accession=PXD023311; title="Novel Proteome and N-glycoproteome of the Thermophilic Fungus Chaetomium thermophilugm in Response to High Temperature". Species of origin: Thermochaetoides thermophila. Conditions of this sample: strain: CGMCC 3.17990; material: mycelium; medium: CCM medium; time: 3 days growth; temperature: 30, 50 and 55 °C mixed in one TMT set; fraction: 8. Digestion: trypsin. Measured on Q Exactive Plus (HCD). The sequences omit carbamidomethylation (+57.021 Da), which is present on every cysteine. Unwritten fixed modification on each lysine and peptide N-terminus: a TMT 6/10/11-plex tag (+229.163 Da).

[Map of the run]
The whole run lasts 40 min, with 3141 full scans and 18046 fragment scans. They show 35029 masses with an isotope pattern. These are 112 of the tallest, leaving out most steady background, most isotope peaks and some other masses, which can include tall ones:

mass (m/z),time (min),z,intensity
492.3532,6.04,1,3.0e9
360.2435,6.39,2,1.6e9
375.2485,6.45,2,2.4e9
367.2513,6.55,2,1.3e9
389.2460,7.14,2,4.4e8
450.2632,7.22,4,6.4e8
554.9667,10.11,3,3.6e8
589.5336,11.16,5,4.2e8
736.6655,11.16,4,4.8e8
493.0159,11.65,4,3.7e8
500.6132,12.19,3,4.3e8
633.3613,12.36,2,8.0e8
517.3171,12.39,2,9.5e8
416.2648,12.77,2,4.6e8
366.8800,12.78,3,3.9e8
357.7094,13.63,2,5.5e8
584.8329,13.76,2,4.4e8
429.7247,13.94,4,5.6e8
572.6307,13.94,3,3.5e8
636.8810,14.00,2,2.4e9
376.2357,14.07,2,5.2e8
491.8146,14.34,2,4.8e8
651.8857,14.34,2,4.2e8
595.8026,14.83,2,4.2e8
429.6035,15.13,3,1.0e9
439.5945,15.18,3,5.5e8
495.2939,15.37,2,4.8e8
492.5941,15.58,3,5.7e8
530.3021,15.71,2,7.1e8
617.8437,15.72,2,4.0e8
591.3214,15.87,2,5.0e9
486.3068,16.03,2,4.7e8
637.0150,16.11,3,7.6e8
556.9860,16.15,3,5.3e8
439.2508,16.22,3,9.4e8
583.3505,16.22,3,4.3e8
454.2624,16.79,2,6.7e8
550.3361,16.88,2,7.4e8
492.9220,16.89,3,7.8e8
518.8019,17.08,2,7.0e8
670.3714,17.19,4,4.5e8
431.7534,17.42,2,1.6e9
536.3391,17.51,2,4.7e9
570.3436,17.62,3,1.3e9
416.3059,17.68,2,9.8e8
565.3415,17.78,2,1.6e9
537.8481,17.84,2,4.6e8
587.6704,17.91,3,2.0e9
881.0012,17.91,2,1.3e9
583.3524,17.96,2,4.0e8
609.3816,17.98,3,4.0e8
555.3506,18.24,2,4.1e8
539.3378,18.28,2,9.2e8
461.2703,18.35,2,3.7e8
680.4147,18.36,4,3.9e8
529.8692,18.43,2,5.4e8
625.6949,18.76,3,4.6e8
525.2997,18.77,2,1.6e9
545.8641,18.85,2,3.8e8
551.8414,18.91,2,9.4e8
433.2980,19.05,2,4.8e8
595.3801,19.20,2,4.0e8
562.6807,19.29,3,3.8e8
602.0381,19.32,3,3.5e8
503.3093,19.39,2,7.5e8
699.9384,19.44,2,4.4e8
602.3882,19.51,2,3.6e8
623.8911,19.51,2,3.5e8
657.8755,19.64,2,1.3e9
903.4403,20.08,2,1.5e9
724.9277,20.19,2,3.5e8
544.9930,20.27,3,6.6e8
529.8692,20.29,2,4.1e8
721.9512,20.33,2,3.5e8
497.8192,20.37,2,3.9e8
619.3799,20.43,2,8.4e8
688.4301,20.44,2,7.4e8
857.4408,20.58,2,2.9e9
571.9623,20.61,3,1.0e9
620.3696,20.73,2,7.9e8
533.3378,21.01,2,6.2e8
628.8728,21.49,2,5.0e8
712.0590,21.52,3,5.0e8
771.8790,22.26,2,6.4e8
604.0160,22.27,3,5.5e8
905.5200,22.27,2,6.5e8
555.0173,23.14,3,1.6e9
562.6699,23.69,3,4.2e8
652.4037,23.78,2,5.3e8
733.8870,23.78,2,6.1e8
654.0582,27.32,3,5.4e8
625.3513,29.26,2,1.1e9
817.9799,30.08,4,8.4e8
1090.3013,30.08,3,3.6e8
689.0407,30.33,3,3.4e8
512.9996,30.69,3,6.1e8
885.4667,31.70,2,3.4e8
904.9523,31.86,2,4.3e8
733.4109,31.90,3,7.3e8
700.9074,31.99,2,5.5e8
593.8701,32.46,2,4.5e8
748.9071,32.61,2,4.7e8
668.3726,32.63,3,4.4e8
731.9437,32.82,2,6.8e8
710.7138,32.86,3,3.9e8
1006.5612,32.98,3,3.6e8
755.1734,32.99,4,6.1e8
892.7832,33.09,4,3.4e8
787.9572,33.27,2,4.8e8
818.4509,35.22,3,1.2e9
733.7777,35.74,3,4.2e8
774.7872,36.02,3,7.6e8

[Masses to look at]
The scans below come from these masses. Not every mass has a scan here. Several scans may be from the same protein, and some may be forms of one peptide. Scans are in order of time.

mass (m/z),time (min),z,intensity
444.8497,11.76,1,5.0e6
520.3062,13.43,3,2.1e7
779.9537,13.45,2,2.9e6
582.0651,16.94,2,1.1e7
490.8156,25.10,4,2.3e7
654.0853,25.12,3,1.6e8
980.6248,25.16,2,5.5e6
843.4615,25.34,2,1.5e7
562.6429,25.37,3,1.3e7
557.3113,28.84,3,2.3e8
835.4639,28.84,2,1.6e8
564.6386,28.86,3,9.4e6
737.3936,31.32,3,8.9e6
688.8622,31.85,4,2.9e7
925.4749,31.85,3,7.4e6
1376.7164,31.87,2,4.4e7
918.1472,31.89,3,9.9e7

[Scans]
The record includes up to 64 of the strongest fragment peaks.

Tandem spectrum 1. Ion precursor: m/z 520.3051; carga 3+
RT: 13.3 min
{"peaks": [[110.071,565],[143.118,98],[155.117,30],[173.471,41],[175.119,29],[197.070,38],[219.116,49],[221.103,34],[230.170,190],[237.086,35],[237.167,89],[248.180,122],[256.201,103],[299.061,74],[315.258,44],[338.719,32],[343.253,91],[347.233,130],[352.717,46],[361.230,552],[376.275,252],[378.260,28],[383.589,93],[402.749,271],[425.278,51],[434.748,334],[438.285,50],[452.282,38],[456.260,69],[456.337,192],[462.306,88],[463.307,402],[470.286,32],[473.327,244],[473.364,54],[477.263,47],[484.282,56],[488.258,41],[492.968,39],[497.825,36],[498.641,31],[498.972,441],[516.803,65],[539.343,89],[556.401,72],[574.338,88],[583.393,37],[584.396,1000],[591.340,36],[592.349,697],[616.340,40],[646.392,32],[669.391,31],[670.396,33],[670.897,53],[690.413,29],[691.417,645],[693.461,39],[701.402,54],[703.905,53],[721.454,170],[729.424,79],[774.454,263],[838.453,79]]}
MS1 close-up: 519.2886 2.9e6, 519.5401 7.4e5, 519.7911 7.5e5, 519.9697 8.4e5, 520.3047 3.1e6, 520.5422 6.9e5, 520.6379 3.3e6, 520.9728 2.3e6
Suggested sequence: ILQHM[+15.9949]VESK
ID confidence: 0.99
Fragment annotation: 376.28 (y1), 463.31 (y2), 592.35 (y3), 691.42 (y4), 838.45 (y5), 488.26 (y6^2+), 343.25 (b1), 456.34 (b2), 584.40 (b3), 721.45 (b4), 361.23 (b4^2+), 434.75 (b5^2+), 484.28 (b6^2+), 574.34 (y3-H2O), 774.45 (y5-CH4SO), 456.26 (y6-CH4SO^2+), 352.72 (b4-NH3^2+), 315.26 (a1), 556.40 (a3), 693.46 (a4), 498.97 (precursor-CH4SO^3+), 110.07 (H immonium), 230.17 (tag ion)

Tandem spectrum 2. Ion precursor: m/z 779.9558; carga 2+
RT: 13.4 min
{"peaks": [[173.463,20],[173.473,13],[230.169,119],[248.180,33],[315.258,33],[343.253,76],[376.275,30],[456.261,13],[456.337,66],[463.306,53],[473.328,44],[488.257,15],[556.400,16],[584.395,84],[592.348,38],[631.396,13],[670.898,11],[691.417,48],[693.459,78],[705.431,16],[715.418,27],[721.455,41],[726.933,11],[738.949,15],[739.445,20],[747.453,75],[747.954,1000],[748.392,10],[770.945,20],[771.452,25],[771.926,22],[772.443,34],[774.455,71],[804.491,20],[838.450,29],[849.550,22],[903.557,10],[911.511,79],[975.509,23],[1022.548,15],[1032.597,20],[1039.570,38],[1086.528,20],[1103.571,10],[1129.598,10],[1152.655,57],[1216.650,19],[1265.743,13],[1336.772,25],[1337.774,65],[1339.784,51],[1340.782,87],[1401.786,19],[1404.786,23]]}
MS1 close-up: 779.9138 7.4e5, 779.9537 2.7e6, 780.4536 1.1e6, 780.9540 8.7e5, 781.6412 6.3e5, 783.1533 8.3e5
Same neutral mass as scan 1, in a different charge state and at about the same time. The peaks in common include scan 1's b3, b4, y1, y2, y3, y4, y5 and y6^2+.
Suggested sequence: ILQHM[+15.9949]VESK
ID confidence: 0.99
Fragment annotation: 376.28 (y1), 463.31 (y2), 592.35 (y3), 691.42 (y4), 838.45 (y5), 975.51 (y6), 488.26 (y6^2+), 1103.57 (y7), 1216.65 (y8), 343.25 (b1), 456.34 (b2), 584.40 (b3), 721.46 (b4), 774.46 (y5-CH4SO), 911.51 (y6-CH4SO), 456.26 (y6-CH4SO^2+), 1039.57 (y7-CH4SO), 1152.66 (y8-CH4SO), 804.49 (b5-CH4SO), 903.56 (b6-CH4SO), 1032.60 (b7-CH4SO), 315.26 (a1), 556.40 (a3), 693.46 (a4), 747.95 (precursor-CH4SO^2+), 770.95 (precursor-H2O^2+), 230.17 (tag ion), 771.45 (precursor-H2O^2+ isotope)

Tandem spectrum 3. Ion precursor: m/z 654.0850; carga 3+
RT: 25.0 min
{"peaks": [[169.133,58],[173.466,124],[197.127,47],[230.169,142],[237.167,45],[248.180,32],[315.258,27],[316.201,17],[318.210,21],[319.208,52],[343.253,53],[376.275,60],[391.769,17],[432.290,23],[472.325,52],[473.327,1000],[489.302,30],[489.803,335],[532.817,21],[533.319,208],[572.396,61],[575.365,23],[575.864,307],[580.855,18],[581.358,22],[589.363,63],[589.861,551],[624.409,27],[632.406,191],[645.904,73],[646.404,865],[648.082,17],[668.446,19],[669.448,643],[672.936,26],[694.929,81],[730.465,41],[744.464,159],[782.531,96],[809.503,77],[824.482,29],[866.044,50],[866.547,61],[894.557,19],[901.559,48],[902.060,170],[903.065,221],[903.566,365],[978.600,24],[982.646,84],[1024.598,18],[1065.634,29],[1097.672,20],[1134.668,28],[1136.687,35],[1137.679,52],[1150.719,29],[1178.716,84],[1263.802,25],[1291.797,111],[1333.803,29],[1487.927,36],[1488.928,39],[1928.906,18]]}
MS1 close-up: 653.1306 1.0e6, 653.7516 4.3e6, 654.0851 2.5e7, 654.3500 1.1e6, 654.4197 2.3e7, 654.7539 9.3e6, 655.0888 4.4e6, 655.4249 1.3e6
Suggested sequence: IYKDSLLPVPK
ID confidence: 0.99
Fragment annotation: 376.28 (y1), 473.33 (y2), 237.17 (y2^2+), 572.40 (y3), 669.45 (y4), 782.53 (y5), 391.77 (y5^2+), 982.65 (y7), 1097.67 (y8), 809.50 (y10^2+), 343.25 (b1), 432.29 (b3^2+), 978.60 (b4), 489.80 (b4^2+), 1065.63 (b5), 533.32 (b5^2+), 1178.72 (b6), 589.86 (b6^2+), 1291.80 (b7), 646.40 (b7^2+), 694.93 (b8^2+), 1487.93 (b9), 744.46 (b9^2+), 580.86 (b6-H2O^2+), 315.26 (a1), 1150.72 (a6), 1263.80 (a7), 648.08 (precursor-H2O^3+), 169.13 (int(PV-CO)), 197.13 (int(PV)), 230.17 (tag ion), 581.36 (b6-H2O^2+ isotope), 1488.93 (b9 isotope)

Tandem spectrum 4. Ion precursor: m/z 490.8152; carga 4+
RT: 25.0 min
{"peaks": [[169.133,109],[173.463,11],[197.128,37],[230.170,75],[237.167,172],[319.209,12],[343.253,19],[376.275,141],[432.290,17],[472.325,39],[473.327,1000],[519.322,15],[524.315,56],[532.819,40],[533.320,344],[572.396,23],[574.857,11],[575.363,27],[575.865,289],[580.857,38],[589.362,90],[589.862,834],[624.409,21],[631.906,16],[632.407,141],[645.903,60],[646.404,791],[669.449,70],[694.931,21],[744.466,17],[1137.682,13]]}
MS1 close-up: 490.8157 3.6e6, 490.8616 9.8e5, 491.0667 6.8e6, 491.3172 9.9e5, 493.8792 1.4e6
The same neutral mass as scan 3, in a different charge state and at about the same time. The peaks in common include scan 3's b7^2+, b8^2+, b9^2+, y1, y2, y2^2+, y3 and y4.
Suggested sequence: IYKDSLLPVPK
ID confidence: 0.99
Fragment annotation: 376.28 (y1), 473.33 (y2), 237.17 (y2^2+), 572.40 (y3), 669.45 (y4), 343.25 (b1), 432.29 (b3^2+), 533.32 (b5^2+), 589.86 (b6^2+), 646.40 (b7^2+), 694.93 (b8^2+), 744.47 (b9^2+), 524.32 (b5-H2O^2+), 580.86 (b6-H2O^2+), 169.13 (int(PV-CO)), 197.13 (int(PV)), 230.17 (tag ion)

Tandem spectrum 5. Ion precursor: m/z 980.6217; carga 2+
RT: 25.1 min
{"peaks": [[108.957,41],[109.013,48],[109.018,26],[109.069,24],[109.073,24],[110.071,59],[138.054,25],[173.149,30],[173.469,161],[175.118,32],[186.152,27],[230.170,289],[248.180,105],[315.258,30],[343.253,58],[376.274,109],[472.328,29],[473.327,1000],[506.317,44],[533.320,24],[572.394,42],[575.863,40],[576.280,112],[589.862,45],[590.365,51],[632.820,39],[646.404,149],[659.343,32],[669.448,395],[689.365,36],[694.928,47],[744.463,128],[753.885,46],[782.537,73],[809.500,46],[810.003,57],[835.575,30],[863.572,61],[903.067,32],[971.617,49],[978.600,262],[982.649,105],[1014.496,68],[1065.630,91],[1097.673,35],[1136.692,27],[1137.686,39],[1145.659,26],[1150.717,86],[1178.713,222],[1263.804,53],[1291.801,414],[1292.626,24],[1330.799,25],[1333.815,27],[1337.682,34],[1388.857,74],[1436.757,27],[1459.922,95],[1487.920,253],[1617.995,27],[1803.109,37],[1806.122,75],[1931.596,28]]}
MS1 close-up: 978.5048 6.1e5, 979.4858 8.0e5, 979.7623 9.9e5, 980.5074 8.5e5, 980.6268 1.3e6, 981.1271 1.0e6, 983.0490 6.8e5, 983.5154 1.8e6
The same neutral mass as scan 4, at another charge and at about the same time. The peaks in common include that scan's b6^2+, b7^2+, b8^2+, b9^2+, y1, y2, y3 and y4.
Suggested sequence: IYKDSLLPVPK
ID confidence: 0.99
Fragment annotation: 376.27 (y1), 473.33 (y2), 572.39 (y3), 669.45 (y4), 782.54 (y5), 982.65 (y7), 1097.67 (y8), 1618.00 (y10), 809.50 (y10^2+), 343.25 (b1), 506.32 (b2), 863.57 (b3), 978.60 (b4), 1065.63 (b5), 533.32 (b5^2+), 1178.71 (b6), 589.86 (b6^2+), 1291.80 (b7), 646.40 (b7^2+), 1388.86 (b8), 694.93 (b8^2+), 1487.92 (b9), 744.46 (b9^2+), 315.26 (a1), 835.58 (a3), 1150.72 (a6), 1263.80 (a7), 1459.92 (a9), 971.62 (precursor-H2O^2+), 230.17 (tag ion), 590.37 (b6^2+ isotope), 810.00 (y10^2+ isotope)

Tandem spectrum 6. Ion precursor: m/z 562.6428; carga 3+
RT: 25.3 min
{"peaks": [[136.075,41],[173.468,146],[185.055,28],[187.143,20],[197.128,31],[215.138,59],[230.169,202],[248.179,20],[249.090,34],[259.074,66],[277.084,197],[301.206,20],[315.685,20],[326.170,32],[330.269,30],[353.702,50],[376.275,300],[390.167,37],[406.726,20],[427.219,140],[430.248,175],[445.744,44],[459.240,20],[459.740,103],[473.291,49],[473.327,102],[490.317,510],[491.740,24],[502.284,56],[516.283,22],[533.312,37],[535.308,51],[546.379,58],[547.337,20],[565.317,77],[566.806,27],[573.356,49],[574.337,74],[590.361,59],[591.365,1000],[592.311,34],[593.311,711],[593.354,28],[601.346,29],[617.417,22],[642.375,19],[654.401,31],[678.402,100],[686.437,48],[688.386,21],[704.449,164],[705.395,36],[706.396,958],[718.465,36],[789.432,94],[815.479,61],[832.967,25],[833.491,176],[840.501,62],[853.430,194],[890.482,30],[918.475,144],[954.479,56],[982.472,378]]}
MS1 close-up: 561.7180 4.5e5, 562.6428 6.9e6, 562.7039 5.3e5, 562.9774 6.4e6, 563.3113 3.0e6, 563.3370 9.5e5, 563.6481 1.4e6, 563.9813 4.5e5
Suggested sequence: AEYIM[+15.9949]ELTNK
ID confidence: 0.99
Fragment annotation: 376.28 (y1), 490.32 (y2), 591.37 (y3), 704.45 (y4), 833.49 (y5), 301.21 (b1), 430.25 (b2), 593.31 (b3), 706.40 (b4), 853.43 (b5), 982.47 (b6), 473.29 (y2-NH3), 573.36 (y3-H2O), 574.34 (y3-NH3), 686.44 (y4-H2O), 815.48 (y5-H2O), 688.39 (b4-H2O), 789.43 (b5-CH4SO), 918.48 (b6-CH4SO), 565.32 (a3), 678.40 (a4), 954.48 (a6), 187.14 (int(LT-CO)), 197.13 (int(LT-H2O)), 215.14 (int(LT)), 249.09 (int(M[+15.9949]E-CO)), 259.07 (int(M[+15.9949]E-H2O)), 277.08 (int(M[+15.9949]E)), 390.17 (int(IM[+15.9949]E)), 136.08 (Y immonium), 230.17 (tag ion)

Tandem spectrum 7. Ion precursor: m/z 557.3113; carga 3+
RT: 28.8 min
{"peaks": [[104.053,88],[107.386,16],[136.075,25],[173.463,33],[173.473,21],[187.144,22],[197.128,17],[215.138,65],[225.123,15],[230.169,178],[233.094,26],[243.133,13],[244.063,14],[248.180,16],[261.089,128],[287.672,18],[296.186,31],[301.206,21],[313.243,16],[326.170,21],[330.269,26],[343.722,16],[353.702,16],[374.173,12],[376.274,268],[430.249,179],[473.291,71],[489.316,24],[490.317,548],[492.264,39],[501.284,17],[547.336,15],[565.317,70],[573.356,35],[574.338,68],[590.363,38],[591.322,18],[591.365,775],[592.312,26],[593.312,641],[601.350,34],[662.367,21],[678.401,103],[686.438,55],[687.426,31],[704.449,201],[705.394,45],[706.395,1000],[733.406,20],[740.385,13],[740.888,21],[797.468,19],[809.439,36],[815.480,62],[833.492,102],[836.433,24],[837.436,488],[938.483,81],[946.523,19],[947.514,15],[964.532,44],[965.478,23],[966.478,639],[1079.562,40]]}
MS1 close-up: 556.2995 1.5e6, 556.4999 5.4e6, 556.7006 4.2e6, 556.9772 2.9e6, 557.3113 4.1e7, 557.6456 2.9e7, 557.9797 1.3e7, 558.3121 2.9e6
Relative to scan 6, the neutral mass is about 15.99 Da lighter. The peaks in common include that scan's b2, b3, b4, y1, y2, y3, y4 and y5. Shifted by that mass: scan 6's b5 to 837.44, b6 to 966.48.
Suggested sequence: AEYIMELTNK
ID confidence: 0.99
Fragment annotation: 376.27 (y1), 490.32 (y2), 591.37 (y3), 296.19 (y3^2+), 704.45 (y4), 833.49 (y5), 964.53 (y6), 301.21 (b1), 430.25 (b2), 593.31 (b3), 706.40 (b4), 837.44 (b5), 966.48 (b6), 1079.56 (b7), 473.29 (y2-NH3), 573.36 (y3-H2O), 574.34 (y3-NH3), 287.67 (y3-NH3^2+), 686.44 (y4-H2O), 687.43 (y4-NH3), 343.72 (y4-H2O^2+), 815.48 (y5-H2O), 946.52 (y6-H2O), 565.32 (a3), 678.40 (a4), 809.44 (a5), 938.48 (a6), 187.14 (int(LT-CO)), 197.13 (int(LT-H2O)), 215.14 (int(LT)), 225.12 (int(EL-H2O)), 233.09 (int(ME-CO)), 243.13 (int(EL)), 261.09 (int(ME)), 374.17 (int(IME)), 104.05 (M immonium), 136.08 (Y immonium), 230.17 (tag ion)

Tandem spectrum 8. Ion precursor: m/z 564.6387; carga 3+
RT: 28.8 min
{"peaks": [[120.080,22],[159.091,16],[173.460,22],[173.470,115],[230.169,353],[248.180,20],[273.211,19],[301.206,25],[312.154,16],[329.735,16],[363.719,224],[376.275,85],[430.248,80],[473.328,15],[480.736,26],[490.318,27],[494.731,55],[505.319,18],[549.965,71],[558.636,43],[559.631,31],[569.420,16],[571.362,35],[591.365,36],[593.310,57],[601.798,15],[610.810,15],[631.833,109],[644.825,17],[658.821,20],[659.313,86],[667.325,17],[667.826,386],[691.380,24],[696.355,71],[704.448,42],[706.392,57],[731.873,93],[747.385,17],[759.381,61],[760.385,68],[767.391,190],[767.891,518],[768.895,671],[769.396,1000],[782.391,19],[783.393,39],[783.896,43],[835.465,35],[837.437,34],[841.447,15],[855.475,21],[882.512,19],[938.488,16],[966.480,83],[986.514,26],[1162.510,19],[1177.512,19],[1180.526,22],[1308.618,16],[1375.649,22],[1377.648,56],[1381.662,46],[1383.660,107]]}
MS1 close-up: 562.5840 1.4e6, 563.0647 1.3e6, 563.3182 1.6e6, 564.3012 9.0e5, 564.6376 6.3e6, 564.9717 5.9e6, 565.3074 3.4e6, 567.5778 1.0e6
Suggested sequence: AEYIMELTNK and a sodium ion in place of a proton (+21.982 Da), position not fixed by the fragments
ID confidence: 0.40
Not ruled out: none of these (prob. 0.60)
Fragment annotation: 376.28 (y1), 490.32 (y2), 591.37 (y3), 704.45 (y4), 855.48 (y5), 986.51 (y6), 631.83 (y8^2+), 696.36 (y9^2+), 301.21 (b1), 430.25 (b2), 593.31 (b3), 706.39 (b4), 837.44 (b5), 273.21 (a1), 558.64 (precursor-H2O^3+), 230.17 (tag ion)

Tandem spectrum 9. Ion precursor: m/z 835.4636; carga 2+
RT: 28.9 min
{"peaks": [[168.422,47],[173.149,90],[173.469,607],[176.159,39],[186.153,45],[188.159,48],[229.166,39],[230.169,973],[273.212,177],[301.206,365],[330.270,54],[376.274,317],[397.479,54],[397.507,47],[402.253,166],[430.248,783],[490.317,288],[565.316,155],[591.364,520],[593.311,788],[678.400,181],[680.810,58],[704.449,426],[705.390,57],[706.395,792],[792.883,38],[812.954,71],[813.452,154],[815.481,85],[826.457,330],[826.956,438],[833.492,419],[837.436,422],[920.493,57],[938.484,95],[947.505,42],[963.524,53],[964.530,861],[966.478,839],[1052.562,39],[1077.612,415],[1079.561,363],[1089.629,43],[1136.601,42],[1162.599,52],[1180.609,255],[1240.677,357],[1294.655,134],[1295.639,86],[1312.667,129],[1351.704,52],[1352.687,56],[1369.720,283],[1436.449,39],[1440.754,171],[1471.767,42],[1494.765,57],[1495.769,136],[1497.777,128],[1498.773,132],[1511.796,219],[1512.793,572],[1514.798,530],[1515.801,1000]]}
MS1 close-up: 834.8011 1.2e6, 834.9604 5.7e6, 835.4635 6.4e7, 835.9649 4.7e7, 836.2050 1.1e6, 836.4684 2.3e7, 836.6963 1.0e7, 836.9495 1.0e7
The same neutral mass as scan 7, in a different charge state and at about the same time. Recurring here: that scan's b6, b7, y1, y2, y3, y4, y5 and y6.
Suggested sequence: AEYIMELTNK
ID confidence: 0.99
Fragment annotation: 376.27 (y1), 490.32 (y2), 591.36 (y3), 704.45 (y4), 833.49 (y5), 964.53 (y6), 1077.61 (y7), 1240.68 (y8), 1369.72 (y9), 301.21 (b1), 430.25 (b2), 593.31 (b3), 706.40 (b4), 837.44 (b5), 966.48 (b6), 1079.56 (b7), 1180.61 (b8), 1294.66 (b9), 815.48 (y5-H2O), 947.51 (y6-NH3), 1351.70 (y9-H2O), 1352.69 (y9-NH3), 1162.60 (b8-H2O), 273.21 (a1), 402.25 (a2), 565.32 (a3), 678.40 (a4), 938.48 (a6), 826.46 (precursor-H2O^2+), 826.96 (precursor-NH3^2+), 230.17 (tag ion)

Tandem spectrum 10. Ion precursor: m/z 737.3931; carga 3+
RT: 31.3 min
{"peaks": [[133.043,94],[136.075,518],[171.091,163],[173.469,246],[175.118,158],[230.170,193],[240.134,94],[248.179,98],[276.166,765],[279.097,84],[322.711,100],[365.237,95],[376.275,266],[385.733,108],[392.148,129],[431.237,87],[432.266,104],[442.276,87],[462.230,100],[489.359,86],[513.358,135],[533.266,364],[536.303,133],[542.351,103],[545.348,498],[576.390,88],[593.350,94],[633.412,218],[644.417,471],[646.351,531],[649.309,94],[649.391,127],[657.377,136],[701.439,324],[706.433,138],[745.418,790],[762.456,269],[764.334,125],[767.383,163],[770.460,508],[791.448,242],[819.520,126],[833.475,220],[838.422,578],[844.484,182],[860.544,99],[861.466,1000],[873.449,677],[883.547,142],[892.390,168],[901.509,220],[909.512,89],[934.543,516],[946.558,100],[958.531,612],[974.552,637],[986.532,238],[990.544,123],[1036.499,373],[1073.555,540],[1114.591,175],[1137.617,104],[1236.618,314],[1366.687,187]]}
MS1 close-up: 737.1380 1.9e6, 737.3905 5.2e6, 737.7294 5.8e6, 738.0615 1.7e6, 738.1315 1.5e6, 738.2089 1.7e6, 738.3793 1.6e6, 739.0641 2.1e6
Suggested sequence: TTIVGCIYDGGVVIAADTR
ID confidence: 0.99
Fragment annotation: 175.12 (y1), 276.17 (y2), 462.23 (y4), 533.27 (y5), 646.35 (y6), 745.42 (y7), 844.48 (y8), 901.51 (y9), 958.53 (y10), 1073.56 (y11), 1236.62 (y12), 432.27 (b2), 545.35 (b3), 644.42 (b4), 701.44 (b5), 861.47 (b6), 974.55 (b7), 1137.62 (b8), 1366.69 (b11), 833.48 (a6), 946.56 (a7), 279.10 (int(YD)), 133.04 (C(cam) immonium), 136.08 (Y immonium), 230.17 (tag ion)

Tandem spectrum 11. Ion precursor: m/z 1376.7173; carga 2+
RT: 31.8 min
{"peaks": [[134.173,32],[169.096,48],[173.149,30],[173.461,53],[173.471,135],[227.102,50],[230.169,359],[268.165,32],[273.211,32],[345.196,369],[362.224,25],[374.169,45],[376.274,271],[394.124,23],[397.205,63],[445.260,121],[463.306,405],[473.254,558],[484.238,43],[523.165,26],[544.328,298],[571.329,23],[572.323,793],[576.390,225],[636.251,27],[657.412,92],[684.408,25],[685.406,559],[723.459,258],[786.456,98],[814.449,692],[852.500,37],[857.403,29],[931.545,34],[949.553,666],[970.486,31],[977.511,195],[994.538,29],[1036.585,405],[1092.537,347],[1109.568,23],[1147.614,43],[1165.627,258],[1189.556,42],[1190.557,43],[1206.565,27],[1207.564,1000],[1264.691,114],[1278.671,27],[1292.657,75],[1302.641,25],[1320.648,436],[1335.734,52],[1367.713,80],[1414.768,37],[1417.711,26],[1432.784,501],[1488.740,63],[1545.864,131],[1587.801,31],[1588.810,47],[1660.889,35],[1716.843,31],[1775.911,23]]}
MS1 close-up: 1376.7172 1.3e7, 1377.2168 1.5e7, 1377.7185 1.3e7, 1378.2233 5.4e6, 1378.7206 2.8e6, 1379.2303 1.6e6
Suggested sequence: DQVIEYDDLPAVESPEFLSK
ID confidence: 0.99
Fragment annotation: 376.27 (y1), 463.31 (y2), 576.39 (y3), 723.46 (y4), 852.50 (y5), 949.55 (y6), 1036.59 (y7), 1165.63 (y8), 1264.69 (y9), 1335.73 (y10), 1432.78 (y11), 1545.86 (y12), 1660.89 (y13), 1775.91 (y14), 345.20 (b1), 473.25 (b2), 572.32 (b3), 685.41 (b4), 814.45 (b5), 977.51 (b6), 1092.54 (b7), 1207.56 (b8), 1320.65 (b9), 1417.71 (b10), 1488.74 (b11), 1587.80 (b12), 1716.84 (b13), 931.55 (y6-H2O), 1147.61 (y8-H2O), 1414.77 (y11-H2O), 1189.56 (b8-H2O), 1302.64 (b9-H2O), 445.26 (a2), 544.33 (a3), 657.41 (a4), 786.46 (a5), 1292.66 (a9), 1367.71 (precursor-H2O^2+), 169.10 (int(PA)), 227.10 (int(PE)), 268.17 (int(PAV)), 374.17 (int(PEF)), 394.12 (int(YDD)), 397.21 (int(DLPA)), 484.24 (int(PAVES)), 523.17 (int(EYDD)), 230.17 (tag ion), 1190.56 (b8-H2O isotope), 1588.81 (b12 isotope)

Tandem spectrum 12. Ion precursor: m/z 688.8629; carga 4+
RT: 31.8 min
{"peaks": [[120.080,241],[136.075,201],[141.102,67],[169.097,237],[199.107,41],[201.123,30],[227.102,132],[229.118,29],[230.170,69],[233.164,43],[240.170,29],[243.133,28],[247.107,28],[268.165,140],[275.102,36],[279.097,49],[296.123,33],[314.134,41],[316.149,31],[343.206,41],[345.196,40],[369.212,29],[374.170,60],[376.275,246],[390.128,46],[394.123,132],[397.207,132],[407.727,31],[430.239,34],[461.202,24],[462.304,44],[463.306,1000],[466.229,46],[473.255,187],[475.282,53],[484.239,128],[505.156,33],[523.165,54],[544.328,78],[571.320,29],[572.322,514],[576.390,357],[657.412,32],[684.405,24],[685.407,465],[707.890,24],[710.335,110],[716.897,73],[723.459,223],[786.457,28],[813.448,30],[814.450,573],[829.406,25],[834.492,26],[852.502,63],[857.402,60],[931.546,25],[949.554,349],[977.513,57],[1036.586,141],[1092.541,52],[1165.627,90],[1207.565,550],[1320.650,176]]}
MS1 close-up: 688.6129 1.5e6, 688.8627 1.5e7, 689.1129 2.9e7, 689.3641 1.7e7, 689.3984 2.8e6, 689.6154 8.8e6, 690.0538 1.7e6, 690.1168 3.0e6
The same neutral mass as scan 11, at another charge and at about the same time. Shared peaks include that scan's y1, y2, y3, y4, y5, y6, y7 and y8.
Suggested sequence: DQVIEYDDLPAVESPEFLSK
ID confidence: 0.99
Fragment annotation: 376.28 (y1), 463.31 (y2), 576.39 (y3), 723.46 (y4), 852.50 (y5), 949.55 (y6), 475.28 (y6^2+), 1036.59 (y7), 1165.63 (y8), 716.90 (y11^2+), 345.20 (b1), 473.26 (b2), 572.32 (b3), 685.41 (b4), 814.45 (b5), 977.51 (b6), 1092.54 (b7), 1207.57 (b8), 1320.65 (b9), 834.49 (y5-H2O), 931.55 (y6-H2O), 707.89 (y11-H2O^2+), 544.33 (a3), 657.41 (a4), 786.46 (a5), 141.10 (int(PA-CO)), 169.10 (int(PA)), 199.11 (int(PE-CO)), 201.12 (int(LS)), 227.10 (int(PE)), 229.12 (int(DL)), 243.13 (int(IE)), 268.17 (int(PAV)), 279.10 (int(YD)), 296.12 (int(ESP-H2O)), 314.13 (int(ESP)), 316.15 (int(VES)), 374.17 (int(PEF)), 394.12 (int(YDD)), 397.21 (int(DLPA)), 461.20 (int(SPEF)), 484.24 (int(PAVES)), 523.17 (int(EYDD)), 120.08 (F immonium), 136.08 (Y immonium), 230.17 (tag ion)

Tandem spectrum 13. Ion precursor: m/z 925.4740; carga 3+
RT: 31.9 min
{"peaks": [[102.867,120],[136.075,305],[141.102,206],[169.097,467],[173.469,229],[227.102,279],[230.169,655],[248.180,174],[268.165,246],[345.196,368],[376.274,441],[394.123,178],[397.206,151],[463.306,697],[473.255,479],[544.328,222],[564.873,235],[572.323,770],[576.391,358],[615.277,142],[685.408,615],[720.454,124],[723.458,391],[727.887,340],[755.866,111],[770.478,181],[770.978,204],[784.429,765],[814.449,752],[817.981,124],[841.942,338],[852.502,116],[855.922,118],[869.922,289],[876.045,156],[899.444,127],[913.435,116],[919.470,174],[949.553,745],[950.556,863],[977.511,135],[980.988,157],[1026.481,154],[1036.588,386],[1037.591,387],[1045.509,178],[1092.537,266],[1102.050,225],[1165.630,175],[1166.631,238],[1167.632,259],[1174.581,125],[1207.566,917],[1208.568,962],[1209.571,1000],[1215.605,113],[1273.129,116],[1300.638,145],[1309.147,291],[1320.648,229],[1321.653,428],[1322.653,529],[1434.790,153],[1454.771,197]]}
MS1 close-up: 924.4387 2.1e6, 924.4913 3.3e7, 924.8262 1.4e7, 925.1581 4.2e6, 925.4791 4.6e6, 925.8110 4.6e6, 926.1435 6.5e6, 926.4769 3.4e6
Compared with scan 12, this peptide measures about 21.98 Da heavier. The peaks in common include scan 12's b9, y1, y2, y3, y4, y5, y6 and y7. Shifted by that mass, divided by the ion's charge: that scan's y11^2+ to 727.89.
Suggested sequence: DQVIEYDDLPAVESPEFLSK, carrying a sodium ion in place of a proton (+21.982 Da) at an undetermined site
ID confidence: 0.90
Fragment annotation: 376.27 (y1), 463.31 (y2), 576.39 (y3), 723.46 (y4), 852.50 (y5), 949.55 (y6), 1036.59 (y7), 1454.77 (y11), 727.89 (y11^2+), 784.43 (y12^2+), 841.94 (y13^2+), 980.99 (y15^2+), 1045.51 (y16^2+), 1102.05 (y17^2+), 1215.61 (y19^2+), 345.20 (b1), 473.26 (b2), 572.32 (b3), 685.41 (b4), 814.45 (b5), 977.51 (b6), 1092.54 (b7), 1207.57 (b8), 1320.65 (b9), 544.33 (a3), 919.47 (precursor-H2O^3+), 141.10 (int(PA-CO)), 169.10 (int(PA)), 227.10 (int(PE)), 268.17 (int(PAV)), 394.12 (int(YDD)), 397.21 (int(DLPA)), 136.08 (Y immonium), 230.17 (tag ion), 950.56 (y6 isotope), 1037.59 (y7 isotope), 1208.57 (b8 isotope), 1209.57 (b8 2nd isotope)

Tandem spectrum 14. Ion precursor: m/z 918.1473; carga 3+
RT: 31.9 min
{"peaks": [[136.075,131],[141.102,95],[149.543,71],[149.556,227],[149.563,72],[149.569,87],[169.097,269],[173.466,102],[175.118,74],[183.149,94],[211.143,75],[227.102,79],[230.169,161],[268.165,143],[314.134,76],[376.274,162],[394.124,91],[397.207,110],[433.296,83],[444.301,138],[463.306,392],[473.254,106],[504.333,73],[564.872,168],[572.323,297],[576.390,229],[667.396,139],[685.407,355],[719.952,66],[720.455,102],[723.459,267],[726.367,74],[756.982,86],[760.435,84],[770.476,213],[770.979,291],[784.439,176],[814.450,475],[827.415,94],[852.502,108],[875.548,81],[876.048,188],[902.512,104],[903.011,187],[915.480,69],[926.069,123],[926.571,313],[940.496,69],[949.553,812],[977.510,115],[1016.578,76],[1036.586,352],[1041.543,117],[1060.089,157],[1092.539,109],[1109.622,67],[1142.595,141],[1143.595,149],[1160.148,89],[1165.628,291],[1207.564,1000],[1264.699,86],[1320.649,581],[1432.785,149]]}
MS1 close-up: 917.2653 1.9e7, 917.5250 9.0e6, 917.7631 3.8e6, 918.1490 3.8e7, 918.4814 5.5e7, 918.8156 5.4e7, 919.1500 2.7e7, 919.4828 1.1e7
The same neutral mass as scan 11, at another charge and at about the same time. The peaks in common include that scan's y3, y4, y5, y6, y7, y8, y9 and y11.
Suggested sequence: DQVIEYDDLPAVESPEFLSK
ID confidence: 0.99
Fragment annotation: 376.27 (y1), 463.31 (y2), 576.39 (y3), 723.46 (y4), 852.50 (y5), 949.55 (y6), 1036.59 (y7), 1165.63 (y8), 1264.70 (y9), 1432.79 (y11), 473.25 (b2), 572.32 (b3), 685.41 (b4), 814.45 (b5), 977.51 (b6), 1092.54 (b7), 1207.56 (b8), 1320.65 (b9), 667.40 (b4-H2O), 141.10 (int(PA-CO)), 169.10 (int(PA)), 183.15 (int(LP-CO)), 211.14 (int(LP)), 227.10 (int(PE)), 268.17 (int(PAV)), 314.13 (int(ESP)), 394.12 (int(YDD)), 397.21 (int(DLPA)), 136.08 (Y immonium), 230.17 (tag ion)

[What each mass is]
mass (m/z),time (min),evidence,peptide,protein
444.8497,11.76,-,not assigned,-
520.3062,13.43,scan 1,ILQHM[+15.9949]VESK,UTP--glucose-1-phosphate uridylyltransferase (G0SBJ0)
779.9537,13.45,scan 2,ILQHM[+15.9949]VESK,UTP--glucose-1-phosphate uridylyltransferase (G0SBJ0)
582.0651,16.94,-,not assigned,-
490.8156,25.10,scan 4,IYKDSLLPVPK,UTP--glucose-1-phosphate uridylyltransferase (G0SBJ0)
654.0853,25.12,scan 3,IYKDSLLPVPK,UTP--glucose-1-phosphate uridylyltransferase (G0SBJ0)
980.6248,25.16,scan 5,IYKDSLLPVPK,UTP--glucose-1-phosphate uridylyltransferase (G0SBJ0)
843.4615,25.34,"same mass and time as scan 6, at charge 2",AEYIM[+15.9949]ELTNK,UTP--glucose-1-phosphate uridylyltransferase (G0SBJ0)
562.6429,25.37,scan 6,AEYIM[+15.9949]ELTNK,UTP--glucose-1-phosphate uridylyltransferase (G0SBJ0)
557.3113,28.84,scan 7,AEYIMELTNK,UTP--glucose-1-phosphate uridylyltransferase (G0SBJ0)
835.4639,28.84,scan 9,AEYIMELTNK,UTP--glucose-1-phosphate uridylyltransferase (G0SBJ0)
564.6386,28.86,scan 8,AEYIMELTNK with a sodium ion in place of a proton (+21.982 Da) (unlocalised) (only a guess),"UTP--glucose-1-phosphate uridylyltransferase (G0SBJ0), if the peptide is right"
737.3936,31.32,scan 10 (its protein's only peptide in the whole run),TTIVGCIYDGGVVIAADTR,proteasome endopeptidase complex (G0SBS7) (rests on one peptide)
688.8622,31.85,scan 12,DQVIEYDDLPAVESPEFLSK,UTP--glucose-1-phosphate uridylyltransferase (G0SBJ0)
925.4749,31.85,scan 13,"DQVIEYDDLPAVESPEFLSK and a sodium ion in place of a proton (+21.982 Da), position not fixed by the fragments",UTP--glucose-1-phosphate uridylyltransferase (G0SBJ0)
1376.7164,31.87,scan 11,DQVIEYDDLPAVESPEFLSK,UTP--glucose-1-phosphate uridylyltransferase (G0SBJ0)
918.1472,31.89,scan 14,DQVIEYDDLPAVESPEFLSK,UTP--glucose-1-phosphate uridylyltransferase (G0SBJ0)

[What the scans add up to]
- Scans 1, 2, 3, 4, 5, 6, 7, 9, 11, 12, 13 and 14: 4 peptides of UTP--glucose-1-phosphate uridylyltransferase (CTHT_0053750, G0SBJ0, Chaetomium thermophilum). These scans cover residues 184-203, 292-302 and 356-374 of its 602 residues. Scan 8 may belong here too.